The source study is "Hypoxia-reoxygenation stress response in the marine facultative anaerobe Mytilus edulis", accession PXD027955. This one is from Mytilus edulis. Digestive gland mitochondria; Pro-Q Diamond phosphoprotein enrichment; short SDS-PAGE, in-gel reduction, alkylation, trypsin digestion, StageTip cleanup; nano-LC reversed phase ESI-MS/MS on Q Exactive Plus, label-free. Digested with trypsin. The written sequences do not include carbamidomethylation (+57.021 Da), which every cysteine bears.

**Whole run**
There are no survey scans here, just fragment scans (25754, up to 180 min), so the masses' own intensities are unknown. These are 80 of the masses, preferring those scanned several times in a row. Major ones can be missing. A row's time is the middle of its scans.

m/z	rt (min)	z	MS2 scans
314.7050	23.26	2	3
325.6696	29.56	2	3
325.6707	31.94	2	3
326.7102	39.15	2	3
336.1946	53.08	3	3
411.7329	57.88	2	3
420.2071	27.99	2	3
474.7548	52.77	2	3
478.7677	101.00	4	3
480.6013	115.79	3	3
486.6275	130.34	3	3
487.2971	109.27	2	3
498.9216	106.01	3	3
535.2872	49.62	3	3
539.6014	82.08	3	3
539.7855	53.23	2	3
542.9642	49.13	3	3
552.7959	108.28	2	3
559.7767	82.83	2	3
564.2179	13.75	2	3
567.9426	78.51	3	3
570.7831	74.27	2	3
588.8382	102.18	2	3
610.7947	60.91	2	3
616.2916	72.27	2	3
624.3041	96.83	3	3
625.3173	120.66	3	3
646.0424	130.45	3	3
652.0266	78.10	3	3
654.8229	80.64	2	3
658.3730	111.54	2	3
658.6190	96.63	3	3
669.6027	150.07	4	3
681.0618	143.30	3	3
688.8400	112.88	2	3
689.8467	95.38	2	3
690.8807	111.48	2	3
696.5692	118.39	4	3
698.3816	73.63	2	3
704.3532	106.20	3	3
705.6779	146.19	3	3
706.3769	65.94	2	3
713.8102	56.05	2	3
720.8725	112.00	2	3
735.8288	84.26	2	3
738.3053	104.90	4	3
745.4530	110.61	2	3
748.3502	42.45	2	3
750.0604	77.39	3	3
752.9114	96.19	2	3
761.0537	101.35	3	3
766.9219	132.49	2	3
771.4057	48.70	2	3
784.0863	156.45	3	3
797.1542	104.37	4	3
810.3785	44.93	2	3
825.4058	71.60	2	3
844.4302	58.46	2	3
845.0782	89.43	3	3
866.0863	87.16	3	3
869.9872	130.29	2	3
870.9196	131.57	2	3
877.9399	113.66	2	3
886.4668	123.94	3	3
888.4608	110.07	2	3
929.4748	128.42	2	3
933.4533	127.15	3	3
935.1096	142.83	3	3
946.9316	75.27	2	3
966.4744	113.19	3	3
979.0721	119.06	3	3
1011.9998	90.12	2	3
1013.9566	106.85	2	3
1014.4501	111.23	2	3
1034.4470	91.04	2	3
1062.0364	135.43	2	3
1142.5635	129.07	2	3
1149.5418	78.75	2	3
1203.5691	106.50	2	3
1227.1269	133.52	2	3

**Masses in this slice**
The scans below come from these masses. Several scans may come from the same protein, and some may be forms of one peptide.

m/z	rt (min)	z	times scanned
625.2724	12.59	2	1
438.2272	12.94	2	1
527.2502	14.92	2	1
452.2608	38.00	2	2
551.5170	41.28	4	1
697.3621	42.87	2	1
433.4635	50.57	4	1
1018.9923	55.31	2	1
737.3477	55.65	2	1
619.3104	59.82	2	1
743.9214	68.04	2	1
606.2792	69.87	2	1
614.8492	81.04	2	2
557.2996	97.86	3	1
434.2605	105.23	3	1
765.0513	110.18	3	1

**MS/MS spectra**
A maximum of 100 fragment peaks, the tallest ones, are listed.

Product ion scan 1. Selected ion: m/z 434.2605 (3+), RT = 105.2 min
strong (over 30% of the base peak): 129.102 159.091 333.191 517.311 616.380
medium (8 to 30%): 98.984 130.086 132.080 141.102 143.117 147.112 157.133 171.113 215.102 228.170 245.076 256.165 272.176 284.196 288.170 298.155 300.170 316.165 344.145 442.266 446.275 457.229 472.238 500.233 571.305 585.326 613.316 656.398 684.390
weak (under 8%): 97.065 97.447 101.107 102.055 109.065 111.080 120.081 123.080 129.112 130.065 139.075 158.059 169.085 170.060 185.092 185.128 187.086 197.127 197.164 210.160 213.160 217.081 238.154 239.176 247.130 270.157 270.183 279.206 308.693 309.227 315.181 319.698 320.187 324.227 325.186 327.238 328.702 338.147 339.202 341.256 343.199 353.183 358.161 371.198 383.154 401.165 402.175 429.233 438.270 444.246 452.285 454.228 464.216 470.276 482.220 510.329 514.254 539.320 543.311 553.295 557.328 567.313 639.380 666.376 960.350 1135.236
Leading candidate: VKVDEIVALWK at M+1
How sure: firm, 99%
From: SPTA (MEDL_68691, A0A8S3VPY6)
Marked peaks:
- y1, 147.112
- y2, 333.191
- y3, 446.275
- y4, 517.311
- y5, 616.380
- y5++, 308.693
- b2, 228.170
- b3, 327.238
- b4, 442.266
- b5, 571.305
- b6, 684.390
- y1-H2O, 129.102
- y1-NH3, 130.086
- y2-H2O, 315.181
- y2-NH3, 316.165
- b2-H2O, 210.160
- b3-H2O, 309.227
- b5-H2O, 553.295
- b6-H2O, 666.376
- a5, 543.311
- a6, 656.398
- int(VA-CO), 143.117
- int(AL-CO), 157.133
- int(VA), 171.113
- int(AL), 185.128
- int(IV), 213.160
- int(VD), 215.102
- int(DE-CO), 217.081
- int(DE), 245.076
- int(LW-CO), 272.176
- int(IVA), 284.196
- int(LW), 300.170
- int(KVD), 343.199
- int(VDE), 344.145
- int(DEI), 358.161
- int(VDEI), 457.229
- int(VALW), 470.276
- int(KVDE), 472.238
- imm K, 101.107
- imm E, 102.055
- imm W, 159.091

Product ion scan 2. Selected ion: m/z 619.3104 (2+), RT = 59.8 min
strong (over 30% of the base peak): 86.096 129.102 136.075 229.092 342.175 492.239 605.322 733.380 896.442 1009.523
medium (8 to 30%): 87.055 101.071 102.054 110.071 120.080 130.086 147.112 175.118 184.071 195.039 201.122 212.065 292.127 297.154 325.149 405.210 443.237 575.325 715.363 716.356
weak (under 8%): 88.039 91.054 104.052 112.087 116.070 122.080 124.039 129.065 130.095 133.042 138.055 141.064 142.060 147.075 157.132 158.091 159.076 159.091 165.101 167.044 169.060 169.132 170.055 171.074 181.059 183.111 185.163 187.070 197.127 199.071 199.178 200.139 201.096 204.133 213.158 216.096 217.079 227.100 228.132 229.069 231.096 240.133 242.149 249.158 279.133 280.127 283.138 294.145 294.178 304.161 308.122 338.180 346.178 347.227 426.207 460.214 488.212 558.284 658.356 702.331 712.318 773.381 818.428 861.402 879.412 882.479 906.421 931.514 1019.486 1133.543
Leading candidate: NNLYQLSTER
How sure: firm, 99%
From: SPTA (MEDL_68691, A0A8S3VPY6)
Marked peaks:
- y1, 175.118
- y2, 304.161
- y3, 405.210
- y4, 492.239
- y5, 605.322
- y6, 733.380
- y7, 896.442
- y8, 1009.523
- b2, 229.092
- b3, 342.175
- y1-NH3, 158.091
- y6-H2O, 715.363
- y6-NH3, 716.356
- y7-NH3, 879.412
- b2-NH3, 212.065
- b3-NH3, 325.149
- b4-NH3, 488.212
- a1, 87.055
- a2, 201.096
- int(LS-H2O), 183.111
- int(NL-CO), 200.139
- int(LS), 201.122
- int(NL), 228.132
- int(TE), 231.096
- int(QL), 242.149
- int(YQ), 292.127
- imm L/I, 86.096
- imm Q, 101.071
- imm E, 102.054
- imm R-NH3, 112.087
- imm Y, 136.075

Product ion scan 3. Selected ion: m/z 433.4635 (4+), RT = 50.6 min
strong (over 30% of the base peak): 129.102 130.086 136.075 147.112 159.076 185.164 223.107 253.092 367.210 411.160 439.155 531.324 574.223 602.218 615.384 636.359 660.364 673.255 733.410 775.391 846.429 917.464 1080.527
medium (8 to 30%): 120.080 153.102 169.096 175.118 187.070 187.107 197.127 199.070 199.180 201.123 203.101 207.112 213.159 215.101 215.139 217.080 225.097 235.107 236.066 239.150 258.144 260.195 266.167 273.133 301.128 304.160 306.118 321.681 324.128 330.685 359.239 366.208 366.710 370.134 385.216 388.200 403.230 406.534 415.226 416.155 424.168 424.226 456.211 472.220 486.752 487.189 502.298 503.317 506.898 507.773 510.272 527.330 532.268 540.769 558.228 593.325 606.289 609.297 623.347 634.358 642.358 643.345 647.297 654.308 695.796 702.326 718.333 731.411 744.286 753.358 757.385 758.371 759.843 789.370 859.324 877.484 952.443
Leading candidate: LVDADHYAADEVREK
How sure: firm, 99%
From: SPTA (MEDL_68691, A0A8S3VPY6)
Marked peaks:
- y1, 147.112
- y4, 531.324
- y4++, 266.167
- y5, 660.364
- y5++, 330.685
- y6, 775.391
- y6++, 388.200
- y7, 846.429
- y8, 917.464
- y9, 1080.527
- y9++, 540.769
- y10++, 609.297
- y10+++, 406.534
- y12++, 702.326
- y13++, 759.843
- y13+++, 506.898
- b2, 213.159
- y1-H2O, 129.102
- y1-NH3, 130.086
- y2-H2O, 258.144
- y3-NH3, 415.226
- y5-H2O, 642.358
- y5-NH3, 643.345
- y5-H2O++, 321.681
- y6-H2O, 757.385
- y6-NH3, 758.371
- a2, 185.164
- int(ADH), 324.128
- int(EVR-H2O), 367.210
- int(EVR), 385.216
- int(DHY), 416.155
- int(DADH), 439.155
- int(ADHY), 487.189
- imm Y, 136.075

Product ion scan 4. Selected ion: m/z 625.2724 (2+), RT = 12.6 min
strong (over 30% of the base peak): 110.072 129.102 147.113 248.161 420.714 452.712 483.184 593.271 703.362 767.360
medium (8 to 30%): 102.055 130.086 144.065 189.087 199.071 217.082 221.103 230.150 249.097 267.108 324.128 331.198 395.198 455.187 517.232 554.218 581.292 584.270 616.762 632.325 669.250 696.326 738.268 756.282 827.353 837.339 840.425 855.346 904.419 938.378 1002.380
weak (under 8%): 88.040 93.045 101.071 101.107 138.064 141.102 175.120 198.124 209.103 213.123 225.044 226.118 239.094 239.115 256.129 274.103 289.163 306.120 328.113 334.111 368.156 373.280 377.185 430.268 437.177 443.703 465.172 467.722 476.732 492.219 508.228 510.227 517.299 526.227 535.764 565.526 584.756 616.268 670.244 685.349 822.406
Leading candidate: DTEHADSVM[Oxidation]TK
How sure: firm, 99%
From: SPTA (MEDL_68691, A0A8S3VPY6)
Marked peaks:
- y1, 147.113
- y2, 248.161
- y3, 395.198
- y5, 581.292
- y6, 696.326
- y7, 767.360
- y8, 904.419
- y8++, 452.712
- y9++, 517.232
- b2, 217.082
- b4, 483.184
- b5, 554.218
- b6, 669.250
- b7, 756.282
- b8, 855.346
- b9, 1002.380
- y1-H2O, 129.102
- y1-NH3, 130.086
- y2-H2O, 230.150
- y3-CH4SO, 331.198
- y3-H2O, 377.185
- y4-CH4SO, 430.268
- y5-CH4SO, 517.299
- y6-CH4SO, 632.325
- y7-CH4SO, 703.362
- y8-CH4SO, 840.425
- y8-CH4SO++, 420.714
- y8-H2O++, 443.703
- y9-H2O++, 508.228
- b2-H2O, 199.071
- b3-H2O, 328.113
- b4-H2O, 465.172
- b7-H2O, 738.268
- b8-H2O, 837.339
- b9-CH4SO, 938.378
- a1, 88.040
- a2, 189.087
- a4, 455.187
- a5, 526.227
- a8, 827.353
- precursor-CH4SO++, 593.271
- precursor-H2O++, 616.268
- precursor-NH3++, 616.762
- int(HA), 209.103
- int(EH-CO), 239.115
- int(EH-H2O), 249.097
- int(EH), 267.108
- int(ADS), 274.103
- int(HAD), 324.128
- int(TEH), 368.156
- imm K, 101.107
- imm E, 102.055
- imm H, 110.072

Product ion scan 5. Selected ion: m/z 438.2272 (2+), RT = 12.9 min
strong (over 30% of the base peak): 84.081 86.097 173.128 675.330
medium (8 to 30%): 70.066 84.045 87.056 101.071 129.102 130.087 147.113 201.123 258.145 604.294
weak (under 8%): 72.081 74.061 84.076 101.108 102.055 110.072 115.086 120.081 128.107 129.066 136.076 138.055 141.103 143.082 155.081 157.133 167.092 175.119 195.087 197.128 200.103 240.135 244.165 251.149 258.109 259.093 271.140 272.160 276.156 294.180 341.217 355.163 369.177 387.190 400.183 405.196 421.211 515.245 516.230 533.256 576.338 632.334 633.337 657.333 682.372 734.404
Leading candidate: SLAAQEEK
How sure: firm, 99%
From: SPTA (MEDL_68691, A0A8S3VPY6)
Marked peaks:
- y1, 147.113
- y2, 276.156
- y3, 405.196
- y4, 533.256
- y5, 604.294
- y6, 675.330
- b2, 201.123
- b3, 272.160
- y1-H2O, 129.102
- y1-NH3, 130.087
- y2-H2O, 258.145
- y3-H2O, 387.190
- y4-H2O, 515.245
- y4-NH3, 516.230
- a2, 173.128
- a3, 244.165
- int(AA-CO), 115.086
- int(AA), 143.082
- int(AQ), 200.103
- int(QE), 258.109
- int(EE), 259.093
- int(AAQ), 271.140
- int(AAQE), 400.183
- imm E-H2O, 84.045
- imm K-NH3, 84.081
- imm L/I, 86.097
- imm Q, 101.071
- imm K, 101.108
- imm E, 102.055

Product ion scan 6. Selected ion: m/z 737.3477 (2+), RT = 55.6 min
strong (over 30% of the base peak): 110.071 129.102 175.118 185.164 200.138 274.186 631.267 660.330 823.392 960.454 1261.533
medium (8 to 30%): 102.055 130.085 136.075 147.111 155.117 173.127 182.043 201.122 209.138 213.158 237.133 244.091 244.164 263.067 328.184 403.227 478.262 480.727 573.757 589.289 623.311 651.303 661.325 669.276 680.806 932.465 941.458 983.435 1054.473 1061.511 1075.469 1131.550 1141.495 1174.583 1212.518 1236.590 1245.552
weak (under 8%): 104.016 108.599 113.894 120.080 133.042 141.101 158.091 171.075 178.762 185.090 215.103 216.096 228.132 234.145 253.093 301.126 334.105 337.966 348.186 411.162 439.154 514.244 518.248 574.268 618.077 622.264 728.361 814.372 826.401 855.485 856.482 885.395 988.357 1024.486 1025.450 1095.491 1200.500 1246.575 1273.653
Against scan 3, this peptide measures about 257.14 Da lighter. The peaks in common include scan 3's b2. Shifted by that mass: that scan's y4 to 274.186 (y2 here), y5 to 403.227 (y3 here), y6 to 518.248 (y4 here), y7 to 589.289 (y5 here), y8 to 660.330 (y6 here).
Leading candidate: LVDADHYAADEVR
How sure: firm, 99%
From: SPTA (MEDL_68691, A0A8S3VPY6)
Marked peaks:
- y1, 175.118
- y2, 274.186
- y3, 403.227
- y4, 518.248
- y5, 589.289
- y6, 660.330
- y7, 823.392
- y8, 960.454
- y8++, 480.727
- y9, 1075.469
- y10++, 573.757
- y11, 1261.533
- y11++, 631.267
- y12++, 680.806
- b2, 213.158
- b3, 328.184
- b5, 514.244
- b6, 651.303
- b7, 814.372
- b8, 885.395
- b11, 1200.500
- y1-NH3, 158.091
- y11-H2O++, 622.264
- a2, 185.164
- a6, 623.311
- int(VD), 215.103
- int(DH), 253.093
- int(HY), 301.126
- int(DADH), 439.154
- imm E, 102.055
- imm H, 110.071
- imm Y, 136.075

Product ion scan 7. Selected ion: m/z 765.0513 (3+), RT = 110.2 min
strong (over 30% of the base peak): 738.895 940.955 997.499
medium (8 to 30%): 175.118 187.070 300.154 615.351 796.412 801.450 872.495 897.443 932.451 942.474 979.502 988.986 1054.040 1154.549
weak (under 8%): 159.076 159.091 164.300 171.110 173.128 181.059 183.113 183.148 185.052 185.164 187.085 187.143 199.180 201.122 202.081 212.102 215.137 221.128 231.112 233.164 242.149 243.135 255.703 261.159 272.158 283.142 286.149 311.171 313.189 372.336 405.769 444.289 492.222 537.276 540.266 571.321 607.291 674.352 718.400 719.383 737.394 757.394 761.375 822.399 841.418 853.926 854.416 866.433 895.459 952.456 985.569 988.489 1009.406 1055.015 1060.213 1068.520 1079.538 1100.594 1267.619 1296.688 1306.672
Leading candidate: DAILSSDDYGRDLASVQALQR
How sure: firm, 99%
From: SPTA (MEDL_68691, A0A8S3VPY6)
Marked peaks:
- y1, 175.118
- y5, 615.351
- y7, 801.450
- y8, 872.495
- y9, 985.569
- y10, 1100.594
- y13++, 738.895
- y14++, 796.412
- y15++, 853.926
- y16++, 897.443
- y17++, 940.955
- y18++, 997.499
- y19++, 1054.040
- b2, 187.070
- b3, 300.154
- y2-NH3, 286.149
- y12-NH3, 1296.688
- y17-NH3++, 932.451
- y18-H2O++, 988.489
- y18-NH3++, 988.986
- a2, 159.076
- a3, 272.158
- int(LS-CO), 173.128
- int(LS-H2O), 183.113
- int(LS), 201.122
- int(LQ), 242.149
- int(QAL), 313.189
- int(DYGR), 492.222

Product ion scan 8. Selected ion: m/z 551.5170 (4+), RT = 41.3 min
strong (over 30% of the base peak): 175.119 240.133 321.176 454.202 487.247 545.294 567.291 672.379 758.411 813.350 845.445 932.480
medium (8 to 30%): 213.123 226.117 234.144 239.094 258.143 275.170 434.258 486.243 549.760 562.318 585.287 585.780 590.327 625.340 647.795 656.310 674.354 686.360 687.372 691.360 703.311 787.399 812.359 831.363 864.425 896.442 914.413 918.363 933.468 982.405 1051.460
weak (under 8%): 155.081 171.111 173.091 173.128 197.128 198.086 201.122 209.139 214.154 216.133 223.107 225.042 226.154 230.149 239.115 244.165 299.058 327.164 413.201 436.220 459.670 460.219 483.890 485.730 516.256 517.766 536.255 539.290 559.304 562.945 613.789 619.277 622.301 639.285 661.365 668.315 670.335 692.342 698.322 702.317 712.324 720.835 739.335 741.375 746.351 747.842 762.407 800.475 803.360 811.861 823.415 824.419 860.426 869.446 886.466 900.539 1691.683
Leading candidate: EADRLMDTHKDQAEQISSK at M+1
How sure: firm, 99%
From: SPTA (MEDL_68691, A0A8S3VPY6)
Marked peaks:
- y2, 234.144
- y3, 321.176
- y4, 434.258
- y5, 562.318
- y6, 691.360
- y10++, 567.291
- b7, 831.363
- b12++, 720.835
- y2-H2O, 216.133
- y5-NH3, 545.294
- b4-H2O, 454.202
- b6-H2O, 698.322
- b7-H2O, 813.350
- b9-H2O, 1051.460
- b11-H2O++, 647.795
- b14-H2O++, 811.861
- b14-NH3++, 812.359
- a2, 173.091
- int(DRLM), 516.256

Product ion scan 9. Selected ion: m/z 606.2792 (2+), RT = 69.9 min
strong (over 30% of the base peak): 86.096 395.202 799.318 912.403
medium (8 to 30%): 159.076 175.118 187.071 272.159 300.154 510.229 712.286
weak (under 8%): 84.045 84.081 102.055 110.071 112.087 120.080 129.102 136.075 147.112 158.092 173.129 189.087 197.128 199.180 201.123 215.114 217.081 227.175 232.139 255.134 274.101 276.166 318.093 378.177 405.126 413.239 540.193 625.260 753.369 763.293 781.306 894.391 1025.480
Against scan 7, the neutral mass is about 1081.59 Da lighter. Shared peaks include that scan's b2, b3 and y1.
Leading candidate: DAILSSDDYGR
How sure: firm, 99%
From: SPTA (MEDL_68691, A0A8S3VPY6)
Marked peaks:
- y1, 175.118
- y2, 232.139
- y3, 395.202
- y4, 510.229
- y5, 625.260
- y6, 712.286
- y7, 799.318
- y8, 912.403
- y9, 1025.480
- b2, 187.071
- b3, 300.154
- b4, 413.239
- y1-NH3, 158.092
- y2-NH3, 215.114
- y3-NH3, 378.177
- y7-H2O, 781.306
- y8-H2O, 894.391
- a2, 159.076
- a3, 272.159
- int(LS-CO), 173.129
- int(IL-CO), 199.180
- int(LS), 201.123
- int(IL), 227.175
- int(SDD), 318.093
- int(SSDD), 405.126
- imm L/I, 86.096
- imm R-NH3, 112.087
- imm Y, 136.075

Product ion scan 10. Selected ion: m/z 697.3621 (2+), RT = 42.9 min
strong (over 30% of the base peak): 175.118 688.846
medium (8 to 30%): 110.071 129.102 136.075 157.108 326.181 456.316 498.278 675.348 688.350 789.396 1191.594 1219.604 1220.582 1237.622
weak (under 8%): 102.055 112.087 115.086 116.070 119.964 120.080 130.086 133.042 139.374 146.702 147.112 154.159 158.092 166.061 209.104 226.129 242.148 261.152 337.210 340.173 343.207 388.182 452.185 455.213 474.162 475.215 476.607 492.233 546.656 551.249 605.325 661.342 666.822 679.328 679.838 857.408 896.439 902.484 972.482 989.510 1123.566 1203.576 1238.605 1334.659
Compared with scan 2, this peptide measures about 156.10 Da heavier. The peaks in common include that scan's y1, y4, y5 and y7. Moved by the same mass: scan 2's b3 to 498.278 (b4 here).
Leading candidate: RNNLYQLSTER
How sure: firm, 99%
From: SPTA (MEDL_68691, A0A8S3VPY6)
Marked peaks:
- y1, 175.118
- y4, 492.233
- y5, 605.325
- y7, 896.439
- y9, 1123.566
- y10, 1237.622
- b4, 498.278
- b5, 661.342
- b6, 789.396
- b7, 902.484
- b8, 989.510
- b10, 1219.604
- y1-H2O, 157.108
- y1-NH3, 158.092
- y3-NH3, 388.182
- y4-NH3, 475.215
- y10-NH3, 1220.582
- b8-NH3, 972.482
- precursor-H2O++, 688.350
- precursor-NH3++, 688.846
- int(QL), 242.148
- imm E, 102.055
- imm R-NH3, 112.087
- imm Y, 136.075

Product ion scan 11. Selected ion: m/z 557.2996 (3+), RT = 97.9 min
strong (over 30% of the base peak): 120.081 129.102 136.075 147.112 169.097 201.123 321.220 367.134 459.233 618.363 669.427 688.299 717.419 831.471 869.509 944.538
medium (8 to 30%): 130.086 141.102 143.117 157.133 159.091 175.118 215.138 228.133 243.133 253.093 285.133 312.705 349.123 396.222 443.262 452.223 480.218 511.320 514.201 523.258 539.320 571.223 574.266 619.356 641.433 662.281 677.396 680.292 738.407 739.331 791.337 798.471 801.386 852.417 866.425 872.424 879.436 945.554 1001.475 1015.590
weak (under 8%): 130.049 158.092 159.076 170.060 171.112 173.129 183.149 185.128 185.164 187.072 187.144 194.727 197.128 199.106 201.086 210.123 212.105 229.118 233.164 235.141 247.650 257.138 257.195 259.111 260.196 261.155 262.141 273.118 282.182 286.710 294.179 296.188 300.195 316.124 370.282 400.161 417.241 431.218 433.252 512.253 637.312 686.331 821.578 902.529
Leading candidate: KKADLIEAINDHFGV
How sure: firm, 99%
From: XRCC6 (MEDL_49001, A0A8S3TRY4)
Marked peaks:
- y4, 459.233
- y5, 574.266
- y6, 688.299
- y7, 801.386
- y8, 872.424
- y9, 1001.475
- b2, 257.195
- b2++, 129.102
- b4, 443.262
- b6, 669.427
- b7, 798.471
- b8, 869.509
- b5-NH3, 539.320
- a6, 641.433
- int(NDH), 367.134
- int(DHF), 400.161
- int(INDH), 480.218
- int(NDHF), 514.201
- imm F, 120.081

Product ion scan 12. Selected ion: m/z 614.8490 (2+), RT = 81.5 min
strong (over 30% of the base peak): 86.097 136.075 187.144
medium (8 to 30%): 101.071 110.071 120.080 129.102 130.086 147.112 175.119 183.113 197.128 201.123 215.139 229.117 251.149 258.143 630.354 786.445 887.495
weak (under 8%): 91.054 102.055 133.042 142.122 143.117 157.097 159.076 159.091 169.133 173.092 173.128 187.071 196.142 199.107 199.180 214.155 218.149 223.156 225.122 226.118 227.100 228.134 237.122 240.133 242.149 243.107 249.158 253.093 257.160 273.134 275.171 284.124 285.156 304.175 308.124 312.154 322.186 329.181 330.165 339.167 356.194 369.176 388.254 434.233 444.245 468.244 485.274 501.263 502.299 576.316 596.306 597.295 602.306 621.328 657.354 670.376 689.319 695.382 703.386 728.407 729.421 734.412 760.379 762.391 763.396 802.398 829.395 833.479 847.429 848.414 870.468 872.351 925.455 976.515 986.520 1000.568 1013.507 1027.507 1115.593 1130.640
Leading candidate: LDLTGVQNLQK
How sure: firm, 99%
From: SPTA (MEDL_68691, A0A8S3VPY6)
Marked peaks:
- y1, 147.112
- y2, 275.171
- y3, 388.254
- y4, 502.299
- y5, 630.354
- y6, 729.421
- y7, 786.445
- y8, 887.495
- y8++, 444.245
- y9, 1000.568
- y10, 1115.593
- b2, 229.117
- y1-H2O, 129.102
- y1-NH3, 130.086
- y2-H2O, 257.160
- y2-NH3, 258.143
- y4-NH3, 485.274
- y8-NH3, 870.468
- a2, 201.123
- int(GVQ), 285.156
- int(DLT-H2O), 312.154
- int(DLT), 330.165
- int(QNL), 356.194
- imm L/I, 86.097
- imm Q, 101.071

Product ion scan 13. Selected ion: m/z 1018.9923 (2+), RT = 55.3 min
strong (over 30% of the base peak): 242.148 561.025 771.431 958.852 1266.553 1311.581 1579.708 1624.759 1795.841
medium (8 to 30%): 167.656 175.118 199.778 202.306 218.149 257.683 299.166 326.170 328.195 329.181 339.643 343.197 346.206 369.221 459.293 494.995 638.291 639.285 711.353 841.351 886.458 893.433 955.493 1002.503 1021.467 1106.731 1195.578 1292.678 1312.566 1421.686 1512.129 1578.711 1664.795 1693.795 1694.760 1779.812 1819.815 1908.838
Leading candidate: LQTASDESYRDPTNLQAK
How sure: firm, 99%
From: SPTA (MEDL_68691, A0A8S3VPY6)
Marked peaks:
- y2, 218.149
- y3, 346.206
- y4, 459.293
- y7, 771.431
- y8, 886.458
- y12, 1421.686
- y12++, 711.353
- y15, 1694.760
- y16, 1795.841
- b2, 242.148
- b3, 343.197
- b11, 1266.553
- b14, 1578.711
- b16, 1819.815
- y3-H2O, 328.195
- y3-NH3, 329.181
- b3-NH3, 326.170

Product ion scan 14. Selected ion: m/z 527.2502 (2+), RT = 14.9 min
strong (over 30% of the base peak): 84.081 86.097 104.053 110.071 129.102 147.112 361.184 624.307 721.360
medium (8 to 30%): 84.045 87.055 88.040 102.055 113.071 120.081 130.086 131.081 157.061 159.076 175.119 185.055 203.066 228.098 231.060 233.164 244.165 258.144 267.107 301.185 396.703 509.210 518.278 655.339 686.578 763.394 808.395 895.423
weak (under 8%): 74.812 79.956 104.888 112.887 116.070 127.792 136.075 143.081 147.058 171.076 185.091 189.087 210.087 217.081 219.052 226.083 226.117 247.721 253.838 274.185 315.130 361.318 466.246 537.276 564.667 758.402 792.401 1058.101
Leading candidate: ASSSPSAQYR
How sure: firm, 99%
From: SDK (MEDL_60978, A0A8S3V2U3)
Marked peaks:
- y1, 175.119
- y4, 537.276
- y5, 624.307
- y6, 721.360
- y6++, 361.184
- y7, 808.395
- y8, 895.423
- b2, 159.076
- b3-H2O, 228.098
- b4-H2O, 315.130
- a2, 131.081
- imm Q-NH3, 84.045
- imm Y, 136.075

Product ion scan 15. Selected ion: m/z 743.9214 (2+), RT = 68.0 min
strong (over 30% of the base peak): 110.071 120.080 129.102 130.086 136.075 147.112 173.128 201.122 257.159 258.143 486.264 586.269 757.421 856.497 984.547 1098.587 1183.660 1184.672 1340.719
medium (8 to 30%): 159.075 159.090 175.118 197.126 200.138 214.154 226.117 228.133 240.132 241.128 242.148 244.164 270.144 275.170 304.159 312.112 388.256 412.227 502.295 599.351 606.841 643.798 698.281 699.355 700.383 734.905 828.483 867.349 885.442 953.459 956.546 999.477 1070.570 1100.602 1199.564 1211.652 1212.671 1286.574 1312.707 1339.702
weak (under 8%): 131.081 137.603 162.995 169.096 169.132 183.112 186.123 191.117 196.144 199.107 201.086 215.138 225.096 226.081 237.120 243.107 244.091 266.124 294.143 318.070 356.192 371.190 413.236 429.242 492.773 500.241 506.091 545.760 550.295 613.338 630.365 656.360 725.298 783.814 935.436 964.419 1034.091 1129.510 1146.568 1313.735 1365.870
Leading candidate: TRLDLTGVQNLQK at M+1
How sure: firm, 99%
From: SPTA (MEDL_68691, A0A8S3VPY6)
Marked peaks:
- y1, 147.112
- y2, 275.170
- y3, 388.256
- y4, 502.295
- y5, 630.365
- b4, 486.264
- b5, 599.351
- b7, 757.421
- b8, 856.497
- b9, 984.547
- b9++, 492.773
- b10, 1098.587
- b11, 1211.652
- y1-H2O, 129.102
- y1-NH3, 130.086
- y2-H2O, 257.159
- y2-NH3, 258.143
- y5-NH3, 613.338
- b2-NH3, 241.128
- a9, 956.546
- precursor-NH3++, 734.905
- int(QNL), 356.192

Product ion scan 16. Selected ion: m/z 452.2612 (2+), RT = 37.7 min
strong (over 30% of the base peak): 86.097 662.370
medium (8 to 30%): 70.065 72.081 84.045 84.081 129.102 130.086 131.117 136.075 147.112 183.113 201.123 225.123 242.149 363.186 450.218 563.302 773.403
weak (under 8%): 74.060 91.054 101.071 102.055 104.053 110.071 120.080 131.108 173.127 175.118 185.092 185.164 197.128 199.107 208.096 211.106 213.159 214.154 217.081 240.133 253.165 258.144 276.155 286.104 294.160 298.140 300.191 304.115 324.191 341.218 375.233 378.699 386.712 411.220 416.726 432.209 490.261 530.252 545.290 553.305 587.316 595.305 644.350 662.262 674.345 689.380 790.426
Leading candidate: LQVLSSEK
How sure: firm, 99%
From: SPTA (MEDL_68691, A0A8S3VPY6)
Marked peaks:
- y1, 147.112
- y2, 276.155
- y3, 363.186
- y4, 450.218
- y5, 563.302
- y6, 662.370
- y7, 790.426
- b2, 242.149
- b3, 341.218
- y1-H2O, 129.102
- y1-NH3, 130.086
- y2-H2O, 258.144
- y4-H2O, 432.209
- y5-H2O, 545.290
- y7-NH3, 773.403
- y7-H2O++, 386.712
- b2-NH3, 225.123
- b3-NH3, 324.191
- a2, 214.154
- int(LS-CO), 173.127
- int(LS-H2O), 183.113
- int(VL-CO), 185.164
- int(LS), 201.123
- int(VL), 213.159
- int(SE), 217.081
- int(SSE-H2O), 286.104
- int(VLS), 300.191
- int(SSE), 304.115
- imm V, 72.081
- imm E-H2O, 84.045
- imm K-NH3, 84.081
- imm L/I, 86.097
- imm Q, 101.071
- imm E, 102.055

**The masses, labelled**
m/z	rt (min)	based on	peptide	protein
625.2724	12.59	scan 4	DTEHADSVM[Oxidation]TK	SPTA (A0A8S3VPY6)
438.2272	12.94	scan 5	SLAAQEEK	SPTA (A0A8S3VPY6)
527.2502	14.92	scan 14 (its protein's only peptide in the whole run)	ASSSPSAQYR	SDK (A0A8S3V2U3) (rests on one peptide)
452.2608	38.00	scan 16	LQVLSSEK	SPTA (A0A8S3VPY6)
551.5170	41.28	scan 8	EADRLMDTHKDQAEQISSK at M+1	SPTA (A0A8S3VPY6)
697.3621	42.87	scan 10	RNNLYQLSTER	SPTA (A0A8S3VPY6)
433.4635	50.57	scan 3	LVDADHYAADEVREK	SPTA (A0A8S3VPY6)
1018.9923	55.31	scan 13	LQTASDESYRDPTNLQAK	SPTA (A0A8S3VPY6)
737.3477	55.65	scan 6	LVDADHYAADEVR	SPTA (A0A8S3VPY6)
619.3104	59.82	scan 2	NNLYQLSTER	SPTA (A0A8S3VPY6)
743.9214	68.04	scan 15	TRLDLTGVQNLQK at M+1	SPTA (A0A8S3VPY6)
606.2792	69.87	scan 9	DAILSSDDYGR	SPTA (A0A8S3VPY6)
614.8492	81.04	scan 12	LDLTGVQNLQK	SPTA (A0A8S3VPY6)
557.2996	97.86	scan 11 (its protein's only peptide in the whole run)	KKADLIEAINDHFGV	XRCC6 (A0A8S3TRY4) (rests on one peptide)
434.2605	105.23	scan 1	VKVDEIVALWK at M+1	SPTA (A0A8S3VPY6)
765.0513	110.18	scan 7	DAILSSDDYGRDLASVQALQR	SPTA (A0A8S3VPY6)

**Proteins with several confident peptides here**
- Scans 1, 2, 3, 4, 5, 6, 7, 8, 9, 10, 12, 13, 15 and 16: 14 peptides of SPTA (MEDL_68691, A0A8S3VPY6). These scans cover residues 98-115, 309-329, 351-369, 461-483, 509-519, 549-556, 589-599, 685-695 and 746-758 of its 1793 residues.